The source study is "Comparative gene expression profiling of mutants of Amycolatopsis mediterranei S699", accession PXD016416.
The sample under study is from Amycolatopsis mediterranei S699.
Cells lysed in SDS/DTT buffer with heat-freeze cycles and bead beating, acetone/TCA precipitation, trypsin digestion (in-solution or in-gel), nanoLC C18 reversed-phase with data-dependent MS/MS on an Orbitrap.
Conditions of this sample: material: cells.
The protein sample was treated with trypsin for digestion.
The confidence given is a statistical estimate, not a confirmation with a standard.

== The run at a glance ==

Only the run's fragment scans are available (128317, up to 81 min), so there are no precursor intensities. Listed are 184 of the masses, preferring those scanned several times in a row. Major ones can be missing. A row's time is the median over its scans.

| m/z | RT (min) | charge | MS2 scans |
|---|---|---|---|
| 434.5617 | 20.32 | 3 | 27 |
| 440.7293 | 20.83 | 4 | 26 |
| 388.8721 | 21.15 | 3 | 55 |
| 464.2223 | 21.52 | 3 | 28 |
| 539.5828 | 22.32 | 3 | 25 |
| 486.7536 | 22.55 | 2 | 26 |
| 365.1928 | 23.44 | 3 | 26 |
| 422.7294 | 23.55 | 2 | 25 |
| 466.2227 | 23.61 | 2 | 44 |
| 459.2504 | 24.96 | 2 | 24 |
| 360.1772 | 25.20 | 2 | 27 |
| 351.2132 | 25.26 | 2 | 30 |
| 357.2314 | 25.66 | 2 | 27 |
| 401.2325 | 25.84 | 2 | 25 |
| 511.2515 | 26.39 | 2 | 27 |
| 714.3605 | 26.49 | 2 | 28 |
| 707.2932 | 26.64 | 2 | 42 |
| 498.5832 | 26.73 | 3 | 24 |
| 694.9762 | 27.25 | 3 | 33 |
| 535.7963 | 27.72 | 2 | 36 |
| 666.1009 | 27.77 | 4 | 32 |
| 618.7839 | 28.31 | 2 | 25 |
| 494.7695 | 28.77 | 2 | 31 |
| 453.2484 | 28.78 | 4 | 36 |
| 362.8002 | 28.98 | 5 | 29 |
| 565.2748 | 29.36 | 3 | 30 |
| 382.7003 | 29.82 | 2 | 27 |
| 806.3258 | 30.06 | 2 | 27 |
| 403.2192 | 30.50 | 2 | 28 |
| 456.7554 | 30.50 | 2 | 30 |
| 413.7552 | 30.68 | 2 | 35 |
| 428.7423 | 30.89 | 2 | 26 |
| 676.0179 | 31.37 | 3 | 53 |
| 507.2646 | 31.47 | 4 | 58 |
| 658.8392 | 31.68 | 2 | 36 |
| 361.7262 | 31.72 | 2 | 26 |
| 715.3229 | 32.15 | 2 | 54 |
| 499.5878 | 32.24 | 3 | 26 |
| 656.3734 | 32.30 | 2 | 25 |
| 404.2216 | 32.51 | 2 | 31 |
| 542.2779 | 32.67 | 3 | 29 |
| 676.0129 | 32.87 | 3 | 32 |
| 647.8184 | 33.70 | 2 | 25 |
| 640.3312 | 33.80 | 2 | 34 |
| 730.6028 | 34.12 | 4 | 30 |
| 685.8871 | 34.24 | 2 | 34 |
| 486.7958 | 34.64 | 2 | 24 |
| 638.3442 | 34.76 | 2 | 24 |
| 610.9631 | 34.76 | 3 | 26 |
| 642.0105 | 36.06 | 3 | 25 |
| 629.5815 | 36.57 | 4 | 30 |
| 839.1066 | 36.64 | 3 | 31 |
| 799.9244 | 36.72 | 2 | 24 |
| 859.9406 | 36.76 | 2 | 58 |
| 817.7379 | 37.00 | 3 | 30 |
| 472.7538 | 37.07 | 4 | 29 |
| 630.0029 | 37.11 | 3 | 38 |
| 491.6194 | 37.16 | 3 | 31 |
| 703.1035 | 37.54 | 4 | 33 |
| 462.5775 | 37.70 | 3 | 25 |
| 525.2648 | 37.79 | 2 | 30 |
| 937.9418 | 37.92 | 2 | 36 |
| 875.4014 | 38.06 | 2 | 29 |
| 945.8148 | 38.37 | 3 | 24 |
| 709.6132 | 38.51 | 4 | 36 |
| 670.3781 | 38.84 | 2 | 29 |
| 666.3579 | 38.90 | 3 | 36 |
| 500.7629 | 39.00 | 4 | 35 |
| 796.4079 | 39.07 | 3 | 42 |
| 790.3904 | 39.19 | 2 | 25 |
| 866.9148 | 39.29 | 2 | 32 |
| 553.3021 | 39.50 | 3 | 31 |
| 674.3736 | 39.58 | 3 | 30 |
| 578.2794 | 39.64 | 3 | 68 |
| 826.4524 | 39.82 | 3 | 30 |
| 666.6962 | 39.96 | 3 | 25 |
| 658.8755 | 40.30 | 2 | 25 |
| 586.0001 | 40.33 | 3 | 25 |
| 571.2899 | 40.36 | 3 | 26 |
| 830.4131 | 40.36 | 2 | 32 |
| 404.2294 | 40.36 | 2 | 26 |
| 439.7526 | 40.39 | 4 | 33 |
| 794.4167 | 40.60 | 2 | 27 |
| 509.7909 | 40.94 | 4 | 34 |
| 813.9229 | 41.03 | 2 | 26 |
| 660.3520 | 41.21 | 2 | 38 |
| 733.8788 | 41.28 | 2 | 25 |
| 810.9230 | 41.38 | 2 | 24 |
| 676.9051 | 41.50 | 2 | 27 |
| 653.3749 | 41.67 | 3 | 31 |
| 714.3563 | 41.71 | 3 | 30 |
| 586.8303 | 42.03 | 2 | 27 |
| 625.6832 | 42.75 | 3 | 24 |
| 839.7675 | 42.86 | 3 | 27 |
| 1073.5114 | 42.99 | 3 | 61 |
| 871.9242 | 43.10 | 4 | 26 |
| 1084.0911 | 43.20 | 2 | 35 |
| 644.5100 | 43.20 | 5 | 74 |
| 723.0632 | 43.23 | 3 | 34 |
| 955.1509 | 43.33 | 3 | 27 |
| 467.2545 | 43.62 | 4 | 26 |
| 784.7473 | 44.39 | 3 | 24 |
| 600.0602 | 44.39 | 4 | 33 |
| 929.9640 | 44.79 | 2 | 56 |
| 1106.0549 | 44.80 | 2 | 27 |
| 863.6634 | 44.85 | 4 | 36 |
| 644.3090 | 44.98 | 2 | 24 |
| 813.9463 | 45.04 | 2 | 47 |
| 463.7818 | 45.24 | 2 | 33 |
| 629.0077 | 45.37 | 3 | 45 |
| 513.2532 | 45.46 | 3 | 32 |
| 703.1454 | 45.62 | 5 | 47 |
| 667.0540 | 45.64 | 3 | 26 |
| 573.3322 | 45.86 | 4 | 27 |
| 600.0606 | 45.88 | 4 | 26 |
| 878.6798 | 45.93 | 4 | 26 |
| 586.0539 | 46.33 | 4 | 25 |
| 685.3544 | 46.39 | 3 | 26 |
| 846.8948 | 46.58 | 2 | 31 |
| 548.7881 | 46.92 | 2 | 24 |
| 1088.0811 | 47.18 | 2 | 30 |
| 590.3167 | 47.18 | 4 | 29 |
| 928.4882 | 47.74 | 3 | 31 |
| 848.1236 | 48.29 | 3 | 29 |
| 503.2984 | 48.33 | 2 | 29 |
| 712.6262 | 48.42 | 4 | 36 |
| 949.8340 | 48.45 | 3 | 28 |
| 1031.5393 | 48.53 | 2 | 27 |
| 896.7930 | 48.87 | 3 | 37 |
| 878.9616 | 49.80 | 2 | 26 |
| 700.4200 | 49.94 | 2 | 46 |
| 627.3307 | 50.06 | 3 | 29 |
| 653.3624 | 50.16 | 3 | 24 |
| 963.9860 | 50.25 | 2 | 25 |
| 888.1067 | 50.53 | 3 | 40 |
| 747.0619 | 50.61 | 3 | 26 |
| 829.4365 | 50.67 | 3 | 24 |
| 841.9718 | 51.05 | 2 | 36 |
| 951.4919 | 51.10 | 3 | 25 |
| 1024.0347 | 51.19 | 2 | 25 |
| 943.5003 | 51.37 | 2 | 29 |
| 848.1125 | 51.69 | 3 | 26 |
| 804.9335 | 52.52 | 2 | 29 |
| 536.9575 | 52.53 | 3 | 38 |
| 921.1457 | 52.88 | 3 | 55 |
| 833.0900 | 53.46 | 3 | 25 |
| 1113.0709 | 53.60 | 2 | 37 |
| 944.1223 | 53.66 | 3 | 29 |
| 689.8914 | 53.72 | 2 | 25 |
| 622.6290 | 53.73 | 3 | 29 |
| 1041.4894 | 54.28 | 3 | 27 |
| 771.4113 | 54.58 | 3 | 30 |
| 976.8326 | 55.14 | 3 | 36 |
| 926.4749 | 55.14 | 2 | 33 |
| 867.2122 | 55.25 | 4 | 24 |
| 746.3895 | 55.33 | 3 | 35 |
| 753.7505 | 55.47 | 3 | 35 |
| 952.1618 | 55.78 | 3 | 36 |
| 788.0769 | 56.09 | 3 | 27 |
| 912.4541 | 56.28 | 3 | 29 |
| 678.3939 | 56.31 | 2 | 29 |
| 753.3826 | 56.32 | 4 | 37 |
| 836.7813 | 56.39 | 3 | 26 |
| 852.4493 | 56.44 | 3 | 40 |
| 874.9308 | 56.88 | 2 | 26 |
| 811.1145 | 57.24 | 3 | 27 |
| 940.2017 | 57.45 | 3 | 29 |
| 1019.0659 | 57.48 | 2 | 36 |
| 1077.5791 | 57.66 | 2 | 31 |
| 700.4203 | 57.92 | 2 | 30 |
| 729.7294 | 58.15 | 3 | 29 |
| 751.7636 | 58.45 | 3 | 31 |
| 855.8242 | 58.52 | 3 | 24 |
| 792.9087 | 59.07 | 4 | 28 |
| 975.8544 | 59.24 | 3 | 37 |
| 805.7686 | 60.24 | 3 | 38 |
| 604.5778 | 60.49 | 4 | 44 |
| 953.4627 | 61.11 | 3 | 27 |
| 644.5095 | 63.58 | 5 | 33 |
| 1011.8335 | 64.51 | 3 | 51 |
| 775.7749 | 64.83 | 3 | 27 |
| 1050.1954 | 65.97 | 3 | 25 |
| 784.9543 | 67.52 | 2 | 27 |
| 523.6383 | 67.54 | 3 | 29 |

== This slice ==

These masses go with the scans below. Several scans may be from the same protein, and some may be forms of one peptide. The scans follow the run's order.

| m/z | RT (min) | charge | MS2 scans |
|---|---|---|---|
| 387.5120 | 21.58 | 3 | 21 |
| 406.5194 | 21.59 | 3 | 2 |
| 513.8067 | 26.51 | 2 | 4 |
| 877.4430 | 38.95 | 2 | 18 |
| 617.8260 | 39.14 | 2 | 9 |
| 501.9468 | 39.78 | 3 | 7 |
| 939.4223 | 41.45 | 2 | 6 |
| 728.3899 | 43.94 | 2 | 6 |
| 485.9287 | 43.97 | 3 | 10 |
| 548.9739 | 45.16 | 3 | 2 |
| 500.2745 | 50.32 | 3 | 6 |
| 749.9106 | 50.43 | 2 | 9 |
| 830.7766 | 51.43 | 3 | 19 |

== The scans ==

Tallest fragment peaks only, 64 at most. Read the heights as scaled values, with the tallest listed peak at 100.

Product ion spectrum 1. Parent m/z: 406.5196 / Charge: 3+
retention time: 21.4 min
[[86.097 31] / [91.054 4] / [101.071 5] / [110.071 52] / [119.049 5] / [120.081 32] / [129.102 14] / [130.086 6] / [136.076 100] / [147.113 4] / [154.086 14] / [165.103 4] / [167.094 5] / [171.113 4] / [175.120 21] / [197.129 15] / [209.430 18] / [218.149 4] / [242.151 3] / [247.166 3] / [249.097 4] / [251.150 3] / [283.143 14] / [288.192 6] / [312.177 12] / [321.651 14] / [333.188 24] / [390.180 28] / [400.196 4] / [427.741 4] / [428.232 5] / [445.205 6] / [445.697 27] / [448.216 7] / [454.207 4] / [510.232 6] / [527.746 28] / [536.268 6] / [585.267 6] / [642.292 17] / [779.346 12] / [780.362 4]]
Fragment ions: y1 +R = 175.120 | y3 +GT = 333.188 | y4 +D = 448.216 | y5 +H[Carbamidomethyl] = 642.292 | y5++ = 321.651 | y6 +H = 779.346 | y6++ = 390.180 | y7++ +Q = 454.207 | y8++ +F = 527.746 | y7-H2O++ = 445.205 | y7-NH3++ = 445.697 | a2 = 283.143 | imm Q = 101.071 | imm H = 110.071 | imm F = 120.081 | imm Y = 136.076
Peptide: YFQHH[Carbamidomethyl]DGTR, moderate

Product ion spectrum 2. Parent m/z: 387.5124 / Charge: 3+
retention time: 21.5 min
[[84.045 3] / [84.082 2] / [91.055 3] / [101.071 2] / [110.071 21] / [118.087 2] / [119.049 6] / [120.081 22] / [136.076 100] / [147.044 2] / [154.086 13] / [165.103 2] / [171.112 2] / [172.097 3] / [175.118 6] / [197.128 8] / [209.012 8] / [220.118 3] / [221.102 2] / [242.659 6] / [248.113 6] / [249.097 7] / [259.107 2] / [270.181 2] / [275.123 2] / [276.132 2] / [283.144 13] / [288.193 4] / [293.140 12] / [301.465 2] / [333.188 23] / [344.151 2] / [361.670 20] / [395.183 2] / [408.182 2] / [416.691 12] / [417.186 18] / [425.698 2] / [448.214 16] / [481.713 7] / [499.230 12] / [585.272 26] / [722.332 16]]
Fragment ions: y1 +R = 175.118 | y3 +GT = 333.188 | y4 +D = 448.214 | y5 +H = 585.272 | y5++ = 293.140 | y6 +H = 722.332 | y6++ = 361.670 | y7++ +Q = 425.698 | y8++ +F = 499.230 | y7-H2O++ = 416.691 | y7-NH3++ = 417.186 | a2 = 283.144 | internal-HH = 275.123 | internal-FQ = 276.132 | imm Q-NH3 = 84.045 | imm Q = 101.071 | imm H = 110.071 | imm F = 120.081 | imm Y = 136.076
Peptide: YFQHHDGTR, very high

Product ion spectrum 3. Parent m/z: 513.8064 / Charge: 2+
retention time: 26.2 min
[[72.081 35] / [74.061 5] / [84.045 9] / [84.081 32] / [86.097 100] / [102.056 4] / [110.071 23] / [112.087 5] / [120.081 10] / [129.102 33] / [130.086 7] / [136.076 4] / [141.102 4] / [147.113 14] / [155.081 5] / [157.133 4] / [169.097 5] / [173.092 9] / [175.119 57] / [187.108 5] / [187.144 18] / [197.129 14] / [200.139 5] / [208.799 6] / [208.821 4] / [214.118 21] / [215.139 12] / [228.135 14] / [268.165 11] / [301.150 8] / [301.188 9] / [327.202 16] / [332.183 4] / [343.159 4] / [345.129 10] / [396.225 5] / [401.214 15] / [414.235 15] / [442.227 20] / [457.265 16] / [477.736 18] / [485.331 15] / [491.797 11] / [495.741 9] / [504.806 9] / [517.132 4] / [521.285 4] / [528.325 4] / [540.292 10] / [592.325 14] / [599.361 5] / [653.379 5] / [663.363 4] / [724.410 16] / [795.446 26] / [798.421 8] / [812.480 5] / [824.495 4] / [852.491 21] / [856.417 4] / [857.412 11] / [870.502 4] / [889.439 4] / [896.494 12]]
Fragment ions: y1 +R = 175.119 | y3 +PE = 401.214 | y7 = 812.480 | y8++ +T = 457.265 | b2 +IT = 215.139 | b8 = 852.491 | y4-NH3 = 540.292 | y5-NH3 = 653.379 | y6-NH3 = 724.410 | y7-NH3 = 795.446 | y8-NH3 = 896.494 | b2-H2O = 197.129 | b3-H2O = 268.165 | a2 = 187.144 | a8 = 824.495 | precursor-H2O++ = 504.806 | internal-TA-H2O = 155.081 | internal-TA = 173.092 | imm T = 74.061 | imm E-H2O = 84.045 | imm L/I = 86.097 | imm E = 102.056 | imm R-NH3 = 112.087
Peptide: ITAAIRPER, high

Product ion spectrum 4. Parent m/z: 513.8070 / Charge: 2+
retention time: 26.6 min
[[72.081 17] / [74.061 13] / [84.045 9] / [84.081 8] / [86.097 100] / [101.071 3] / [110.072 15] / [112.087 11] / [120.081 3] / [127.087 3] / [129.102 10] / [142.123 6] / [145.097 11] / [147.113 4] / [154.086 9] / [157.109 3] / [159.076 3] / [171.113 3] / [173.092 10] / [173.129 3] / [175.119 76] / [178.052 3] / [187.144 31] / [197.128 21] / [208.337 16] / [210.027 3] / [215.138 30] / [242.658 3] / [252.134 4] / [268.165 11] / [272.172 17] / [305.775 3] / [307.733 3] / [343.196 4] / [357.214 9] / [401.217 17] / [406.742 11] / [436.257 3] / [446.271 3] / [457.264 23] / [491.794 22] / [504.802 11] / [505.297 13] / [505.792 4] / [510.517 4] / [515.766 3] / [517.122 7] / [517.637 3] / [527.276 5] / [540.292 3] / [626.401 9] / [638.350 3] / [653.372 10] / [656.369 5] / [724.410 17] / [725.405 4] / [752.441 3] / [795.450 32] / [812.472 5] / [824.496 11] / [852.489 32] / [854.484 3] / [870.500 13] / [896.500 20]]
The same precursor as scan 3 and at about the same time. Shared peaks include that scan's b2, b8, y1, y3, y7 and y8++.
Fragment ions: y1 +R = 175.119 | y3 +PE = 401.217 | y7 = 812.472 | y7++ = 406.742 | y8++ +T = 457.264 | b2 +IT = 215.138 | b4 +AA = 357.214 | b6 +IR = 626.401 | b8 +PE = 852.489 | y1-H2O = 157.109 | y4-NH3 = 540.292 | y5-NH3 = 653.372 | y6-NH3 = 724.410 | y7-NH3 = 795.450 | y8-NH3 = 896.500 | b2-H2O = 197.128 | b3-H2O = 268.165 | a2 = 187.144 | a8 = 824.496 | precursor-H2O++ = 504.802 | precursor-NH3++ = 505.297 | internal-TA-CO = 145.097 | internal-TA = 173.092 | imm T = 74.061 | imm E-H2O = 84.045 | imm L/I = 86.097 | imm R-NH3 = 112.087
Peptide: ITAAIRPER, high

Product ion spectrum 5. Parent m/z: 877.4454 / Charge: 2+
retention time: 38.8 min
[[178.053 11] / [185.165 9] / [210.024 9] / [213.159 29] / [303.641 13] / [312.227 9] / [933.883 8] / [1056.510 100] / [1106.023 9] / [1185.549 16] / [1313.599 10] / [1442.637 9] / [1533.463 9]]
Fragment ions: y9 = 1056.510 | y10 +E = 1185.549 | y11 +Q = 1313.599 | y12 +E = 1442.637 | b2 +VL = 213.159 | b3 +V = 312.227 | a2 = 185.165
Peptide: VLVEQEPNYSYVSAR, high

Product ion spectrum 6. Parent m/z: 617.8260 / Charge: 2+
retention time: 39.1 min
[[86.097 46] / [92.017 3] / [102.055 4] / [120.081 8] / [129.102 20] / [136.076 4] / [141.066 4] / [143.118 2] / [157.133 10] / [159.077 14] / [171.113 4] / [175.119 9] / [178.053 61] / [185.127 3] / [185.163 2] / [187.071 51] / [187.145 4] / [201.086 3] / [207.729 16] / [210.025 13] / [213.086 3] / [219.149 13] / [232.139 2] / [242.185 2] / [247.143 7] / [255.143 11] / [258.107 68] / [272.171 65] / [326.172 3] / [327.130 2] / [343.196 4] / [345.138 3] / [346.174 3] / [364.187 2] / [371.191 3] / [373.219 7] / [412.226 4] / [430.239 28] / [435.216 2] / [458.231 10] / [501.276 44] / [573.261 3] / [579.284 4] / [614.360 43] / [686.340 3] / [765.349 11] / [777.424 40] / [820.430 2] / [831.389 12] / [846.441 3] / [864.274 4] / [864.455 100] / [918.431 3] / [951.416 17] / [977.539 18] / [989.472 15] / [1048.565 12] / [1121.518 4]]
Fragment ions: y1 +R = 175.119 | y2 +P = 272.171 | y3 +T = 373.219 | y4 +G = 430.239 | y5 +A = 501.276 | y6 +L = 614.360 | y7 +Y = 777.424 | y8 +S = 864.455 | y9 +L = 977.539 | b2 +GE = 187.071 | b3 +A = 258.107 | b4 +L = 371.191 | y2-NH3 = 255.143 | y4-H2O = 412.226 | y8-H2O = 846.441 | a2 = 159.077 | a4 = 343.196 | internal-AL-CO = 157.133 | internal-AL = 185.127 | internal-EA = 201.086 | internal-LSY-H2O = 346.174 | internal-LSY = 364.187 | imm L/I = 86.097 | imm E = 102.055 | imm Y = 136.076
Peptide: GEALSYLAGTPR, very high
Probably co-isolated: IGLGEGEAFEGR, 2+, precursor 617.81. Ions: b2 = 171.113 | y2 = 232.139 | y5 = 579.284 | y7 = 765.349 | y9 = 951.416 | y11 = 1121.518

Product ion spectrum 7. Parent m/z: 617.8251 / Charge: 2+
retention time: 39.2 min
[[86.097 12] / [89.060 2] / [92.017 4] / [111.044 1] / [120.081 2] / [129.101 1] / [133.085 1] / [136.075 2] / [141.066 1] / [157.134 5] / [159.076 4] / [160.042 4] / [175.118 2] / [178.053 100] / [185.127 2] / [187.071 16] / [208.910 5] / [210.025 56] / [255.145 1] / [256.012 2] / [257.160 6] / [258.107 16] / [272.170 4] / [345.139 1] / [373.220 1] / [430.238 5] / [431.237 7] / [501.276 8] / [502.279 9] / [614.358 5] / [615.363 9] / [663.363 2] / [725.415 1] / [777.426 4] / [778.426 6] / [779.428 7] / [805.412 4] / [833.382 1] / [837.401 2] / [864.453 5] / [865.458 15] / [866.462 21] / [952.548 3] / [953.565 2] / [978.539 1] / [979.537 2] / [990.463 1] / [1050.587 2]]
Same precursor as scan 6 and at about the same time. Recurring here: scan 6's y1, y2, y3, y4, y5, y6, y7 and y8.
Fragment ions: y1 +R = 175.118 | y2 +P = 272.170 | y3 +T = 373.220 | y4 +G = 430.238 | y5 +A = 501.276 | y6 +L = 614.358 | y7 +Y = 777.426 | y8 +S = 864.453 | b2 +GE = 187.071 | b3 +A = 258.107 | b8 = 805.412 | y2-NH3 = 255.145 | a2 = 159.076 | imm L/I = 86.097 | imm Y = 136.075
Peptide: GEALSYLAGTPR, very high

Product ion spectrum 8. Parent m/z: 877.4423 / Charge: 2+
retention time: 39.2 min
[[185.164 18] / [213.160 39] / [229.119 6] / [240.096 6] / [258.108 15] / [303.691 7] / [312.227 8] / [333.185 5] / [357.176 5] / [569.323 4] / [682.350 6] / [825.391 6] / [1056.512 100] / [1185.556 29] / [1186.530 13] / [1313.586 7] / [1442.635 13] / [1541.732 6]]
Same precursor as scan 5 and at about the same time. Recurring here: scan 5's b2, b3, y9, y10, y11 and y12.
Fragment ions: y3 +SAR = 333.185 | y6 +SYV = 682.350 | y9 +PNY = 1056.512 | y10 +E = 1185.556 | y11 +Q = 1313.586 | y12 +E = 1442.635 | y13 +V = 1541.732 | b2 +VL = 213.160 | b3 +V = 312.227 | b5 +EQ = 569.323 | a2 = 185.164 | internal-VE = 229.119 | internal-EQ-H2O = 240.096 | internal-EQ = 258.108 | internal-VEQ = 357.176
Peptide: VLVEQEPNYSYVSAR, very high

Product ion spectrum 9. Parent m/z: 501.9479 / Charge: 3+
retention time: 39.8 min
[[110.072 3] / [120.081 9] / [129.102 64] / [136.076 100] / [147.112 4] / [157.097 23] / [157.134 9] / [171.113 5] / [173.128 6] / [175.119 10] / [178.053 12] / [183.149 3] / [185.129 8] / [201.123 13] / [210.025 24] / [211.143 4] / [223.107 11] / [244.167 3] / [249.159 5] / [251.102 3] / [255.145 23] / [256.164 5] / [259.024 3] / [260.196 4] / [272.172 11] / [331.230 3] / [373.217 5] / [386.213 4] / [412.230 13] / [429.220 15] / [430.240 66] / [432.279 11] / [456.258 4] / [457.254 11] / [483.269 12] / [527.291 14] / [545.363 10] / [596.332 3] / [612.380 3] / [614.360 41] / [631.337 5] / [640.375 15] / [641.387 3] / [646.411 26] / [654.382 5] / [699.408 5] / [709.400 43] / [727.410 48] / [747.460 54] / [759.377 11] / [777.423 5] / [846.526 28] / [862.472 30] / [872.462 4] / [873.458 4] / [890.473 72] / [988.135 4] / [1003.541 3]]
Against scan 6, this peptide measures about 269.18 Da heavier. The peaks in common include scan 6's y1, y2, y3, y4, y6 and y7. Moved by the same mass: that scan's b2 to 456.258 (b4 here), b3 to 527.291 (b5 here), b4 to 640.375 (b6 here).
Fragment ions: y1 +R = 175.119 | y2 +P = 272.172 | y3 +T = 373.217 | y4 +G = 430.240 | y6 +LA = 614.360 | y7 +Y = 777.423 | b4 = 456.258 | b5 +A = 527.291 | b6 +L = 640.375 | b7 +S = 727.410 | b8 +Y = 890.473 | b9 +L = 1003.541 | y2-NH3 = 255.145 | y4-H2O = 412.230 | y5-H2O = 483.269 | b7-H2O = 709.400 | b8-H2O = 872.462 | b8-NH3 = 873.458 | a6 = 612.380 | a7 = 699.408 | a8 = 862.472 | internal-AL-CO = 157.134 | internal-LS-CO = 173.128 | internal-AL = 185.129 | internal-LS = 201.123 | internal-SY-CO = 223.107 | internal-SY = 251.102 | imm Y = 136.076
Peptide: LRGEALSYLAGTPR, very high
Probably co-isolated: GVVTTITALK, 2+, precursor 501.81. Ions: y1 = 147.112 | b2 = 157.097 | b3 = 256.164 | y2 = 260.196 | y3 = 331.230 | y4 = 432.279 | y5 = 545.363 | y6 = 646.411 | y7 = 747.460 | y8 = 846.526

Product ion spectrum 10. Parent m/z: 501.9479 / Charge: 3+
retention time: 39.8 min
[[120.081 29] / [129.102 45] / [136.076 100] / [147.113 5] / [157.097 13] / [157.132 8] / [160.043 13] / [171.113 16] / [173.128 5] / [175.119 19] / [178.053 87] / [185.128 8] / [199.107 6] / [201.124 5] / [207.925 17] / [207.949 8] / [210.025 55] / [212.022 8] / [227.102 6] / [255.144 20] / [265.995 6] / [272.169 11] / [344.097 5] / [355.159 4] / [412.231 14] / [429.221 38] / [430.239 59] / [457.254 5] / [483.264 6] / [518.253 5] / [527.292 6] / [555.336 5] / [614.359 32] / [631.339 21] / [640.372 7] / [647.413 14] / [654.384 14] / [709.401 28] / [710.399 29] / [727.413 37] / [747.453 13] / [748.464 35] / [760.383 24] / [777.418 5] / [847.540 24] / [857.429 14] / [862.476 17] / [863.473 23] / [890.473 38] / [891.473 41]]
The same precursor as scan 9 and at about the same time. The peaks in common include scan 9's b6, b7, b8, y1, y2, y4, y6 and y7.
Fragment ions: y1 +R = 175.119 | y2 +P = 272.169 | y4 +GT = 430.239 | y6 +LA = 614.359 | y7 +Y = 777.418 | b5 = 527.292 | b6 +L = 640.372 | b7 +S = 727.413 | b8 +Y = 890.473 | y2-NH3 = 255.144 | y4-H2O = 412.231 | y5-H2O = 483.264 | b7-H2O = 709.401 | a8 = 862.476 | imm Y = 136.076 | b8 M+1 = 891.473
Peptide: LRGEALSYLAGTPR, very high

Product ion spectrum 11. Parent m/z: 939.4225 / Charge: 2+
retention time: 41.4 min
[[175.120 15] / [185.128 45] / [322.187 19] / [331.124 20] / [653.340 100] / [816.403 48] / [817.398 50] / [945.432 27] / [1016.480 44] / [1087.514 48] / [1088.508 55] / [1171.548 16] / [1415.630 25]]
Fragment ions: y1 +R = 175.120 | y2 +F = 322.187 | y5 +PAY = 653.340 | y6 +Y = 816.403 | y8 +AE = 1016.480 | y9 +A = 1087.514 | b2 +LA = 185.128 | internal-SQD = 331.124 | y9 M+1 = 1088.508
Peptide: LASQDEM[Oxidation]AAEYPAYFR, very high

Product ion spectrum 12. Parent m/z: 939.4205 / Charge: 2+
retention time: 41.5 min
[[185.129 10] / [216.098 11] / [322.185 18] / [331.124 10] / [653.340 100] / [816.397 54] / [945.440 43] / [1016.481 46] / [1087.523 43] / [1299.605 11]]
The same precursor as scan 11 and at about the same time. Shared peaks include scan 11's b2, y2, y5, y6, y8 and y9.
Fragment ions: y2 +FR = 322.185 | y5 +PAY = 653.340 | y6 +Y = 816.397 | y7 +E = 945.440 | y8 +A = 1016.481 | y9 +A = 1087.523 | b2 +LA = 185.129 | y11-CH4SO = 1299.605 | internal-SQ = 216.098 | internal-SQD = 331.124
Peptide: LASQDEM[Oxidation]AAEYPAYFR, high

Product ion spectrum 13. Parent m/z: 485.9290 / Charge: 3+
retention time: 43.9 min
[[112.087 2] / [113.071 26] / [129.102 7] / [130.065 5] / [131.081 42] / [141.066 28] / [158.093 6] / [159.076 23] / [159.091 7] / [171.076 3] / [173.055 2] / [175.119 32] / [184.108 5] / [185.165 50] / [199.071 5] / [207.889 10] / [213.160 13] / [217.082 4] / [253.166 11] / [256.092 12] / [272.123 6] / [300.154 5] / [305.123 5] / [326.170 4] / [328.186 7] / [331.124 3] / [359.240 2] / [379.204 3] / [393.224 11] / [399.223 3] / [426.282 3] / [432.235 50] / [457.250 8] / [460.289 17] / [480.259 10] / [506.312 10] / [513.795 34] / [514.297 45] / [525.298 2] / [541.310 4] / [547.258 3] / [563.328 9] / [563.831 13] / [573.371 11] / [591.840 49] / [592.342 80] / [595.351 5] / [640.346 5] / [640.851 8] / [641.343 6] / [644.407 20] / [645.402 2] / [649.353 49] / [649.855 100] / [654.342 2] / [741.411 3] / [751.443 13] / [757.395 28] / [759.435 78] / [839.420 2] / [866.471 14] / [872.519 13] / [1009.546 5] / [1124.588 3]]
Fragment ions: y1 +R = 175.119 | y3 +WA = 432.235 | y4 +D = 547.258 | y6 +PL = 757.395 | y6++ = 379.204 | y7++ +R = 457.250 | y8++ +L = 513.795 | y9++ +V = 563.328 | y10++ +G = 591.840 | y11++ +D = 649.353 | b2 +GT = 159.076 | b4 +DG = 331.124 | y1-NH3 = 158.093 | y8-NH3 = 1009.546 | y11-H2O++ = 640.346 | b2-H2O = 141.066 | b3-H2O = 256.092 | a2 = 131.081 | internal-DG = 173.055 | internal-VL-CO = 185.165 | internal-TD-H2O = 199.071 | internal-VL = 213.160 | internal-TD = 217.082 | internal-DGV = 272.123 | internal-PLD = 326.170 | internal-GVLR = 426.282 | imm R-NH3 = 112.087 | imm W = 159.091 | y9++ M+1 = 563.831 | y11-H2O++ M+1 = 640.851
Peptide: GTDGVLRPLDWAR, very high
Probably co-isolated: KPDIAEANILAFR, 3+, precursor 486.61. Ions: y3 = 393.224 | b5 = 525.298 | b6 = 654.342 | b8 = 839.420

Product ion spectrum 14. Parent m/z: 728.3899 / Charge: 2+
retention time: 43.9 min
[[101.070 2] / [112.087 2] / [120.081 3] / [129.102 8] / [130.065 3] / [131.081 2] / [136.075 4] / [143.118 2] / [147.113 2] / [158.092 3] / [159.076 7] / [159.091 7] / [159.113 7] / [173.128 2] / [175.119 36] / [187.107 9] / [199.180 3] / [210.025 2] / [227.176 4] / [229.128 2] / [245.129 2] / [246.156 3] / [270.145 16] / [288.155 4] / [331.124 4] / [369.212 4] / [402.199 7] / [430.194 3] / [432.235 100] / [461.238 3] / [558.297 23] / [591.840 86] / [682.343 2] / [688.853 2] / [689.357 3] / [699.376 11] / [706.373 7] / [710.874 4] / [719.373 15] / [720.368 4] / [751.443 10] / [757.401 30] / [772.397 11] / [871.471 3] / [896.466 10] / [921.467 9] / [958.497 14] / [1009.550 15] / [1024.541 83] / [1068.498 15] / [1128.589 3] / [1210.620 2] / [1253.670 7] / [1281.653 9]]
Same neutral mass as scan 13, in a different charge state and at about the same time. Recurring here: scan 13's b2, b4, y1, y3, y6 and y10++.
Fragment ions: y1 +R = 175.119 | y2 +A = 246.156 | y3 +W = 432.235 | y6 +PLD = 757.401 | y10++ = 591.840 | b2 +GT = 159.076 | b4 +DG = 331.124 | b5 +V = 430.194 | b7 +LR = 699.376 | b10 +PLD = 1024.541 | b11 +W = 1210.620 | b12 +A = 1281.653 | y1-NH3 = 158.092 | y2-NH3 = 229.128 | y7-NH3 = 896.466 | y8-NH3 = 1009.550 | a2 = 131.081 | a5 = 402.199 | a12 = 1253.670 | imm R-NH3 = 112.087 | imm W = 159.091
Peptide: GTDGVLRPLDWAR, very high

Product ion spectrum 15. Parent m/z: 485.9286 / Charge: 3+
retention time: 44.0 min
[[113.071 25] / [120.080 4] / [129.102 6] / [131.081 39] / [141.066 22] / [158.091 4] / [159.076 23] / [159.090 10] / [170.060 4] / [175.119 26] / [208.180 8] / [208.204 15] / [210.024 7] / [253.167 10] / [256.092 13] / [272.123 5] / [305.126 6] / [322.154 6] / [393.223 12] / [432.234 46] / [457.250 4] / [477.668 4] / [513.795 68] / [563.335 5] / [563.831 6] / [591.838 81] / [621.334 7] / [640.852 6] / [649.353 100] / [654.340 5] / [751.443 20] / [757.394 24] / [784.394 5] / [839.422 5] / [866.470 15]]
Same precursor as scan 13 and at about the same time. Shared peaks include scan 13's y1, y3, y6, y7++, y8++, y9++, y10++ and y11++.
Fragment ions: y1 +R = 175.119 | y3 +WA = 432.234 | y6 +PLD = 757.394 | y7++ +R = 457.250 | y8++ +L = 513.795 | y9++ +V = 563.335 | y10++ +G = 591.838 | y11++ +D = 649.353 | b2 +GT = 159.076 | y1-NH3 = 158.091 | b2-H2O = 141.066 | b3-H2O = 256.092 | a2 = 131.081 | internal-DGV = 272.123 | imm W = 159.090 | y9++ M+1 = 563.831
Peptide: GTDGVLRPLDWAR, very high

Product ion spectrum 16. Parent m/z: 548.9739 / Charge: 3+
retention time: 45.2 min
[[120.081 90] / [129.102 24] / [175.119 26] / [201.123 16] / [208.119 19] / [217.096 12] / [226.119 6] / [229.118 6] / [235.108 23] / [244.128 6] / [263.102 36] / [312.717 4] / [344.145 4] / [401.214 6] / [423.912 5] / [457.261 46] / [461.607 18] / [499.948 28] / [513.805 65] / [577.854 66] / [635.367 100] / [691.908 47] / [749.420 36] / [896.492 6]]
Relative to scan 4, the neutral mass is about 618.30 Da heavier. Recurring here: scan 4's y1, y3 and y8++.
Fragment ions: y1 +R = 175.119 | y3 +PE = 401.214 | y8++ = 457.261 | y9++ +I = 513.805 | y10++ +K = 577.854 | y11++ +D = 635.367 | y11+++ = 423.912 | y12++ +L = 691.908 | y12+++ = 461.607 | y13++ +D = 749.420 | y13+++ = 499.948 | b2 +FD = 263.102 | y8-NH3 = 896.492 | a2 = 235.108 | internal-DL-CO = 201.123 | internal-DL = 229.118 | internal-DK = 244.128 | internal-DLD = 344.145 | imm F = 120.081
Peptide: FDLDKITAAIRPER, very high

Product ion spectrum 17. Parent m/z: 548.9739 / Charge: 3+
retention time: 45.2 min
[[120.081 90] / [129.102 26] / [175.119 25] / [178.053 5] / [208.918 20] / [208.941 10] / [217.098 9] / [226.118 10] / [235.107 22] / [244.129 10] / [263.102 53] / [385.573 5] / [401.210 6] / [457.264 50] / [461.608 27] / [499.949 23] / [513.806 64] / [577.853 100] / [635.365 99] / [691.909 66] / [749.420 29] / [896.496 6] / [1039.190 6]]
The same precursor as scan 16 and at about the same time. Shared peaks include that scan's y8++, y9++, y10++, y11++, y12++, y12+++, y13++ and y13+++.
Fragment ions: y1 +R = 175.119 | y3 +PE = 401.210 | y8++ = 457.264 | y9++ +I = 513.806 | y10++ +K = 577.853 | y11++ +D = 635.365 | y12++ +L = 691.909 | y12+++ = 461.608 | y13++ +D = 749.420 | y13+++ = 499.949 | b2 +FD = 263.102 | y8-NH3 = 896.496 | a2 = 235.107 | internal-DK = 244.129 | imm F = 120.081
Peptide: FDLDKITAAIRPER, very high

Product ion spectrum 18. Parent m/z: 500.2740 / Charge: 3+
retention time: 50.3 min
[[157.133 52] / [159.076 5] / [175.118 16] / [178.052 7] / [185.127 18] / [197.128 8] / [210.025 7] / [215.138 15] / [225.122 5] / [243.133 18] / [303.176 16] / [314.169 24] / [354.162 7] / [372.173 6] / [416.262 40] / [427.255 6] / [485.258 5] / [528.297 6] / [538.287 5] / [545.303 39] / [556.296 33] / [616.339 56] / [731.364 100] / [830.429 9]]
Fragment ions: y1 +R = 175.118 | y2 +Q = 303.176 | y3 +L = 416.262 | y4 +E = 545.303 | y5 +A = 616.339 | y6 +D = 731.364 | y7 +V = 830.429 | b2 +AI = 185.127 | b3 +E = 314.169 | b4 +L = 427.255 | b5 +E = 556.296 | b5-H2O = 538.287 | a2 = 157.133 | a5 = 528.297 | internal-IE-CO = 215.138 | internal-IE-H2O = 225.122 | internal-IE = 243.133 | internal-ELE-H2O = 354.162 | internal-ELE = 372.173 | internal-IELE = 485.258
Peptide: AIELELVDAELQR, very high

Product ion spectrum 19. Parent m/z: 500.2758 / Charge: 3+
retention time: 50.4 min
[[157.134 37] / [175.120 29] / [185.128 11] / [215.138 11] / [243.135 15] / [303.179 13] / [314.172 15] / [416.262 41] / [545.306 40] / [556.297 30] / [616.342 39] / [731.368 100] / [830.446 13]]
Same precursor as scan 18 and at about the same time. Recurring here: scan 18's b5, y1, y2, y3, y4, y5, y6 and y7.
Fragment ions: y1 +R = 175.120 | y2 +Q = 303.179 | y3 +L = 416.262 | y4 +E = 545.306 | y5 +A = 616.342 | y6 +D = 731.368 | y7 +V = 830.446 | b2 +AI = 185.128 | b3 +E = 314.172 | b5 +LE = 556.297 | a2 = 157.134 | internal-IE-CO = 215.138 | internal-IE = 243.135
Peptide: AIELELVDAELQR, very high

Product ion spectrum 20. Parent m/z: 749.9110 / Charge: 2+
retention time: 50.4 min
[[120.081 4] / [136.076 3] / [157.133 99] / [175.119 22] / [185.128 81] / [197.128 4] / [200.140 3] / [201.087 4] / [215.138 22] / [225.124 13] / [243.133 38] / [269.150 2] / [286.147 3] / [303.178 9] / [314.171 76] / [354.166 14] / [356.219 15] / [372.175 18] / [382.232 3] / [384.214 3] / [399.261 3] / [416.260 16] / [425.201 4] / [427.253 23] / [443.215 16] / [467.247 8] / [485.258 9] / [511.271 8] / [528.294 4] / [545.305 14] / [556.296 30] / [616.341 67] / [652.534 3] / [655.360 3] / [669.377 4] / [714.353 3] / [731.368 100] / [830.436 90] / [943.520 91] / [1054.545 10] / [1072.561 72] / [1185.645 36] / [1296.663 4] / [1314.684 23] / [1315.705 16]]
The same neutral mass as scan 19, in a different charge state and at about the same time. Shared peaks include that scan's b5, y1, y2, y3, y4, y5, y6 and y7.
Fragment ions: y1 +R = 175.119 | y2 +Q = 303.178 | y3 +L = 416.260 | y4 +E = 545.305 | y5 +A = 616.341 | y6 +D = 731.368 | y7 +V = 830.436 | y8 +L = 943.520 | y9 +E = 1072.561 | y10 +L = 1185.645 | y11 +E = 1314.684 | b2 +AI = 185.128 | b3 +E = 314.171 | b4 +L = 427.253 | b5 +E = 556.296 | b6 +L = 669.377 | y2-NH3 = 286.147 | y9-H2O = 1054.545 | a2 = 157.133 | a4 = 399.261 | internal-AE = 201.087 | internal-IE-CO = 215.138 | internal-IE-H2O = 225.124 | internal-IE = 243.133 | internal-ELE-H2O = 354.166 | internal-IEL = 356.219 | internal-ELE = 372.175 | internal-IELE = 485.258
Peptide: AIELELVDAELQR, very high

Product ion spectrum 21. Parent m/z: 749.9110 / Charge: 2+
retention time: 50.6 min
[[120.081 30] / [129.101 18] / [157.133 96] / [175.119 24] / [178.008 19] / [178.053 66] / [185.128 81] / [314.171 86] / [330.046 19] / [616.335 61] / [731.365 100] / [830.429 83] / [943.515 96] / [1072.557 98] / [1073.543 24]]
The same precursor as scan 20 and at about the same time. Shared peaks include scan 20's b2, b3, y1, y5, y6, y7, y8 and y9.
Fragment ions: y1 +R = 175.119 | y5 = 616.335 | y6 +D = 731.365 | y7 +V = 830.429 | y8 +L = 943.515 | y9 +E = 1072.557 | b2 +AI = 185.128 | b3 +E = 314.171 | a2 = 157.133
Peptide: AIELELVDAELQR, very high

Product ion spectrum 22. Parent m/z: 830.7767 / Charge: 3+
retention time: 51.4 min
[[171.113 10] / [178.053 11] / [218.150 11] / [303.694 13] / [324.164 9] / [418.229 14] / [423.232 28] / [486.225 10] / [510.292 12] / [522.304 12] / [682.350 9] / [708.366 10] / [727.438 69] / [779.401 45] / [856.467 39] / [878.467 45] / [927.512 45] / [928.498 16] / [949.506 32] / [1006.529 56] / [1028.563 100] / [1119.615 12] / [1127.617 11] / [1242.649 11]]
Fragment ions: y2 +AK = 218.150 | y4 +AE = 418.229 | y7 +PVL = 727.438 | y8 +E = 856.467 | y9 +A = 927.512 | y10 +T = 1028.563 | y11 +V = 1127.617 | y12 +D = 1242.649 | b3 +VSH = 324.164 | b4 +V = 423.232 | b5 +V = 522.304 | b7 +GE = 708.366 | b8 +A = 779.401 | b9 +V = 878.467 | b10 +A = 949.506 | b11 +G = 1006.529 | b12 +L = 1119.615 | b14++ +ED = 682.350 | internal-AV = 171.113 | internal-PVLAE = 510.292
Peptide: VSHVVGEAVAGLEDVTAEPVLAEAK, very high

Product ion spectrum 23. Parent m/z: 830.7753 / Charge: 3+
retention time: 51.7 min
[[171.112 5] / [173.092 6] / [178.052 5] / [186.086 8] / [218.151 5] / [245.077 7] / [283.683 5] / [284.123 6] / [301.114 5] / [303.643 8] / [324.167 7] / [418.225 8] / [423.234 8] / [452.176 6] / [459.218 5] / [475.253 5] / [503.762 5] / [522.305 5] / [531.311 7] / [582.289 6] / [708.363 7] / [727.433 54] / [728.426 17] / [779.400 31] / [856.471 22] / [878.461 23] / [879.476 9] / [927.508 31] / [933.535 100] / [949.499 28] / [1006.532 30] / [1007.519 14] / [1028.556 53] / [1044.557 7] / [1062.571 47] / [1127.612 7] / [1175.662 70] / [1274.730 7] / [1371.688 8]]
Same precursor as scan 22 and at about the same time. Recurring here: scan 22's b11, y2, y4, y7, y8, y9, y10 and y11.
Fragment ions: y2 +AK = 218.151 | y4 +AE = 418.225 | y5 +L = 531.311 | y7 +PV = 727.433 | y8 +E = 856.471 | y9 +A = 927.508 | y10 +T = 1028.556 | y11 +V = 1127.612 | y13 +ED = 1371.688 | b3 +VSH = 324.167 | b4 +V = 423.234 | b5 +V = 522.305 | b7 +GE = 708.363 | b8 +A = 779.400 | b9 +V = 878.461 | b10 +A = 949.499 | b10++ = 475.253 | b11 +G = 1006.532 | b11++ = 503.762 | internal-AV = 171.112 | internal-TA = 173.092 | internal-ED = 245.077
Peptide: VSHVVGEAVAGLEDVTAEPVLAEAK, very high
Probably co-isolated: GQDSVLEPLFSAGTLK, 2+, precursor 831.44. Ions: b2 = 186.086 | b3 = 301.114 | y9 = 933.535 | y10 = 1062.571 | y11 = 1175.662 | y12 = 1274.730

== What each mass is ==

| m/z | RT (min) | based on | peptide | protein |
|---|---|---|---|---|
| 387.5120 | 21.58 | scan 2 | YFQHHDGTR | Ribonucleoside-diphosphate reductase (A0A9R0U8C9) |
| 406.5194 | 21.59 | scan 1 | YFQHH[Carbamidomethyl]DGTR (uncertain) | Ribonucleoside-diphosphate reductase (A0A9R0U8C9), if the peptide is right |
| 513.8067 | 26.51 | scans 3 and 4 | ITAAIRPER | Ribonucleoside-diphosphate reductase (A0A9R0U8C9) |
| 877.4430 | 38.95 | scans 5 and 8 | VLVEQEPNYSYVSAR | Ribonucleoside-diphosphate reductase (A0A9R0U8C9) |
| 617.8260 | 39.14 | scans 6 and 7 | GEALSYLAGTPR | Ribonucleoside-diphosphate reductase (A0A9R0U8C9) |
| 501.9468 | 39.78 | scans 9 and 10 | LRGEALSYLAGTPR | Ribonucleoside-diphosphate reductase (A0A9R0U8C9) |
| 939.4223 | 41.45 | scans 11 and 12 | LASQDEM[Oxidation]AAEYPAYFR | Ribonucleoside-diphosphate reductase (A0A9R0U8C9) |
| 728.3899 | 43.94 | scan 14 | GTDGVLRPLDWAR | Ribonucleoside-diphosphate reductase (A0A9R0U8C9) |
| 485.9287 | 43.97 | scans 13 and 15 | GTDGVLRPLDWAR | Ribonucleoside-diphosphate reductase (A0A9R0U8C9) |
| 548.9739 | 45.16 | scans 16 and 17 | FDLDKITAAIRPER | Ribonucleoside-diphosphate reductase (A0A9R0U8C9) |
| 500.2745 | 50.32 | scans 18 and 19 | AIELELVDAELQR | Ribonucleoside-diphosphate reductase (A0A9R0U8C9) |
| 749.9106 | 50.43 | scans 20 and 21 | AIELELVDAELQR | Ribonucleoside-diphosphate reductase (A0A9R0U8C9) |
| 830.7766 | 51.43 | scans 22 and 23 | VSHVVGEAVAGLEDVTAEPVLAEAK | Ribonucleoside-diphosphate reductase (A0A9R0U8C9) |

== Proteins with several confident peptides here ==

- Scans 2, 3, 4, 5, 6, 7, 8, 9, 10, 11, 12, 13, 14, 15, 16, 17, 18, 19, 20, 21, 22 and 23: 10 peptides of Ribonucleoside-diphosphate reductase (RAM_14635, A0A9R0U8C9). These scans cover residues 134-171, 193-207, 213-242, 248-274 and 290-298 of its 972 residues. Scan 1 may belong here too.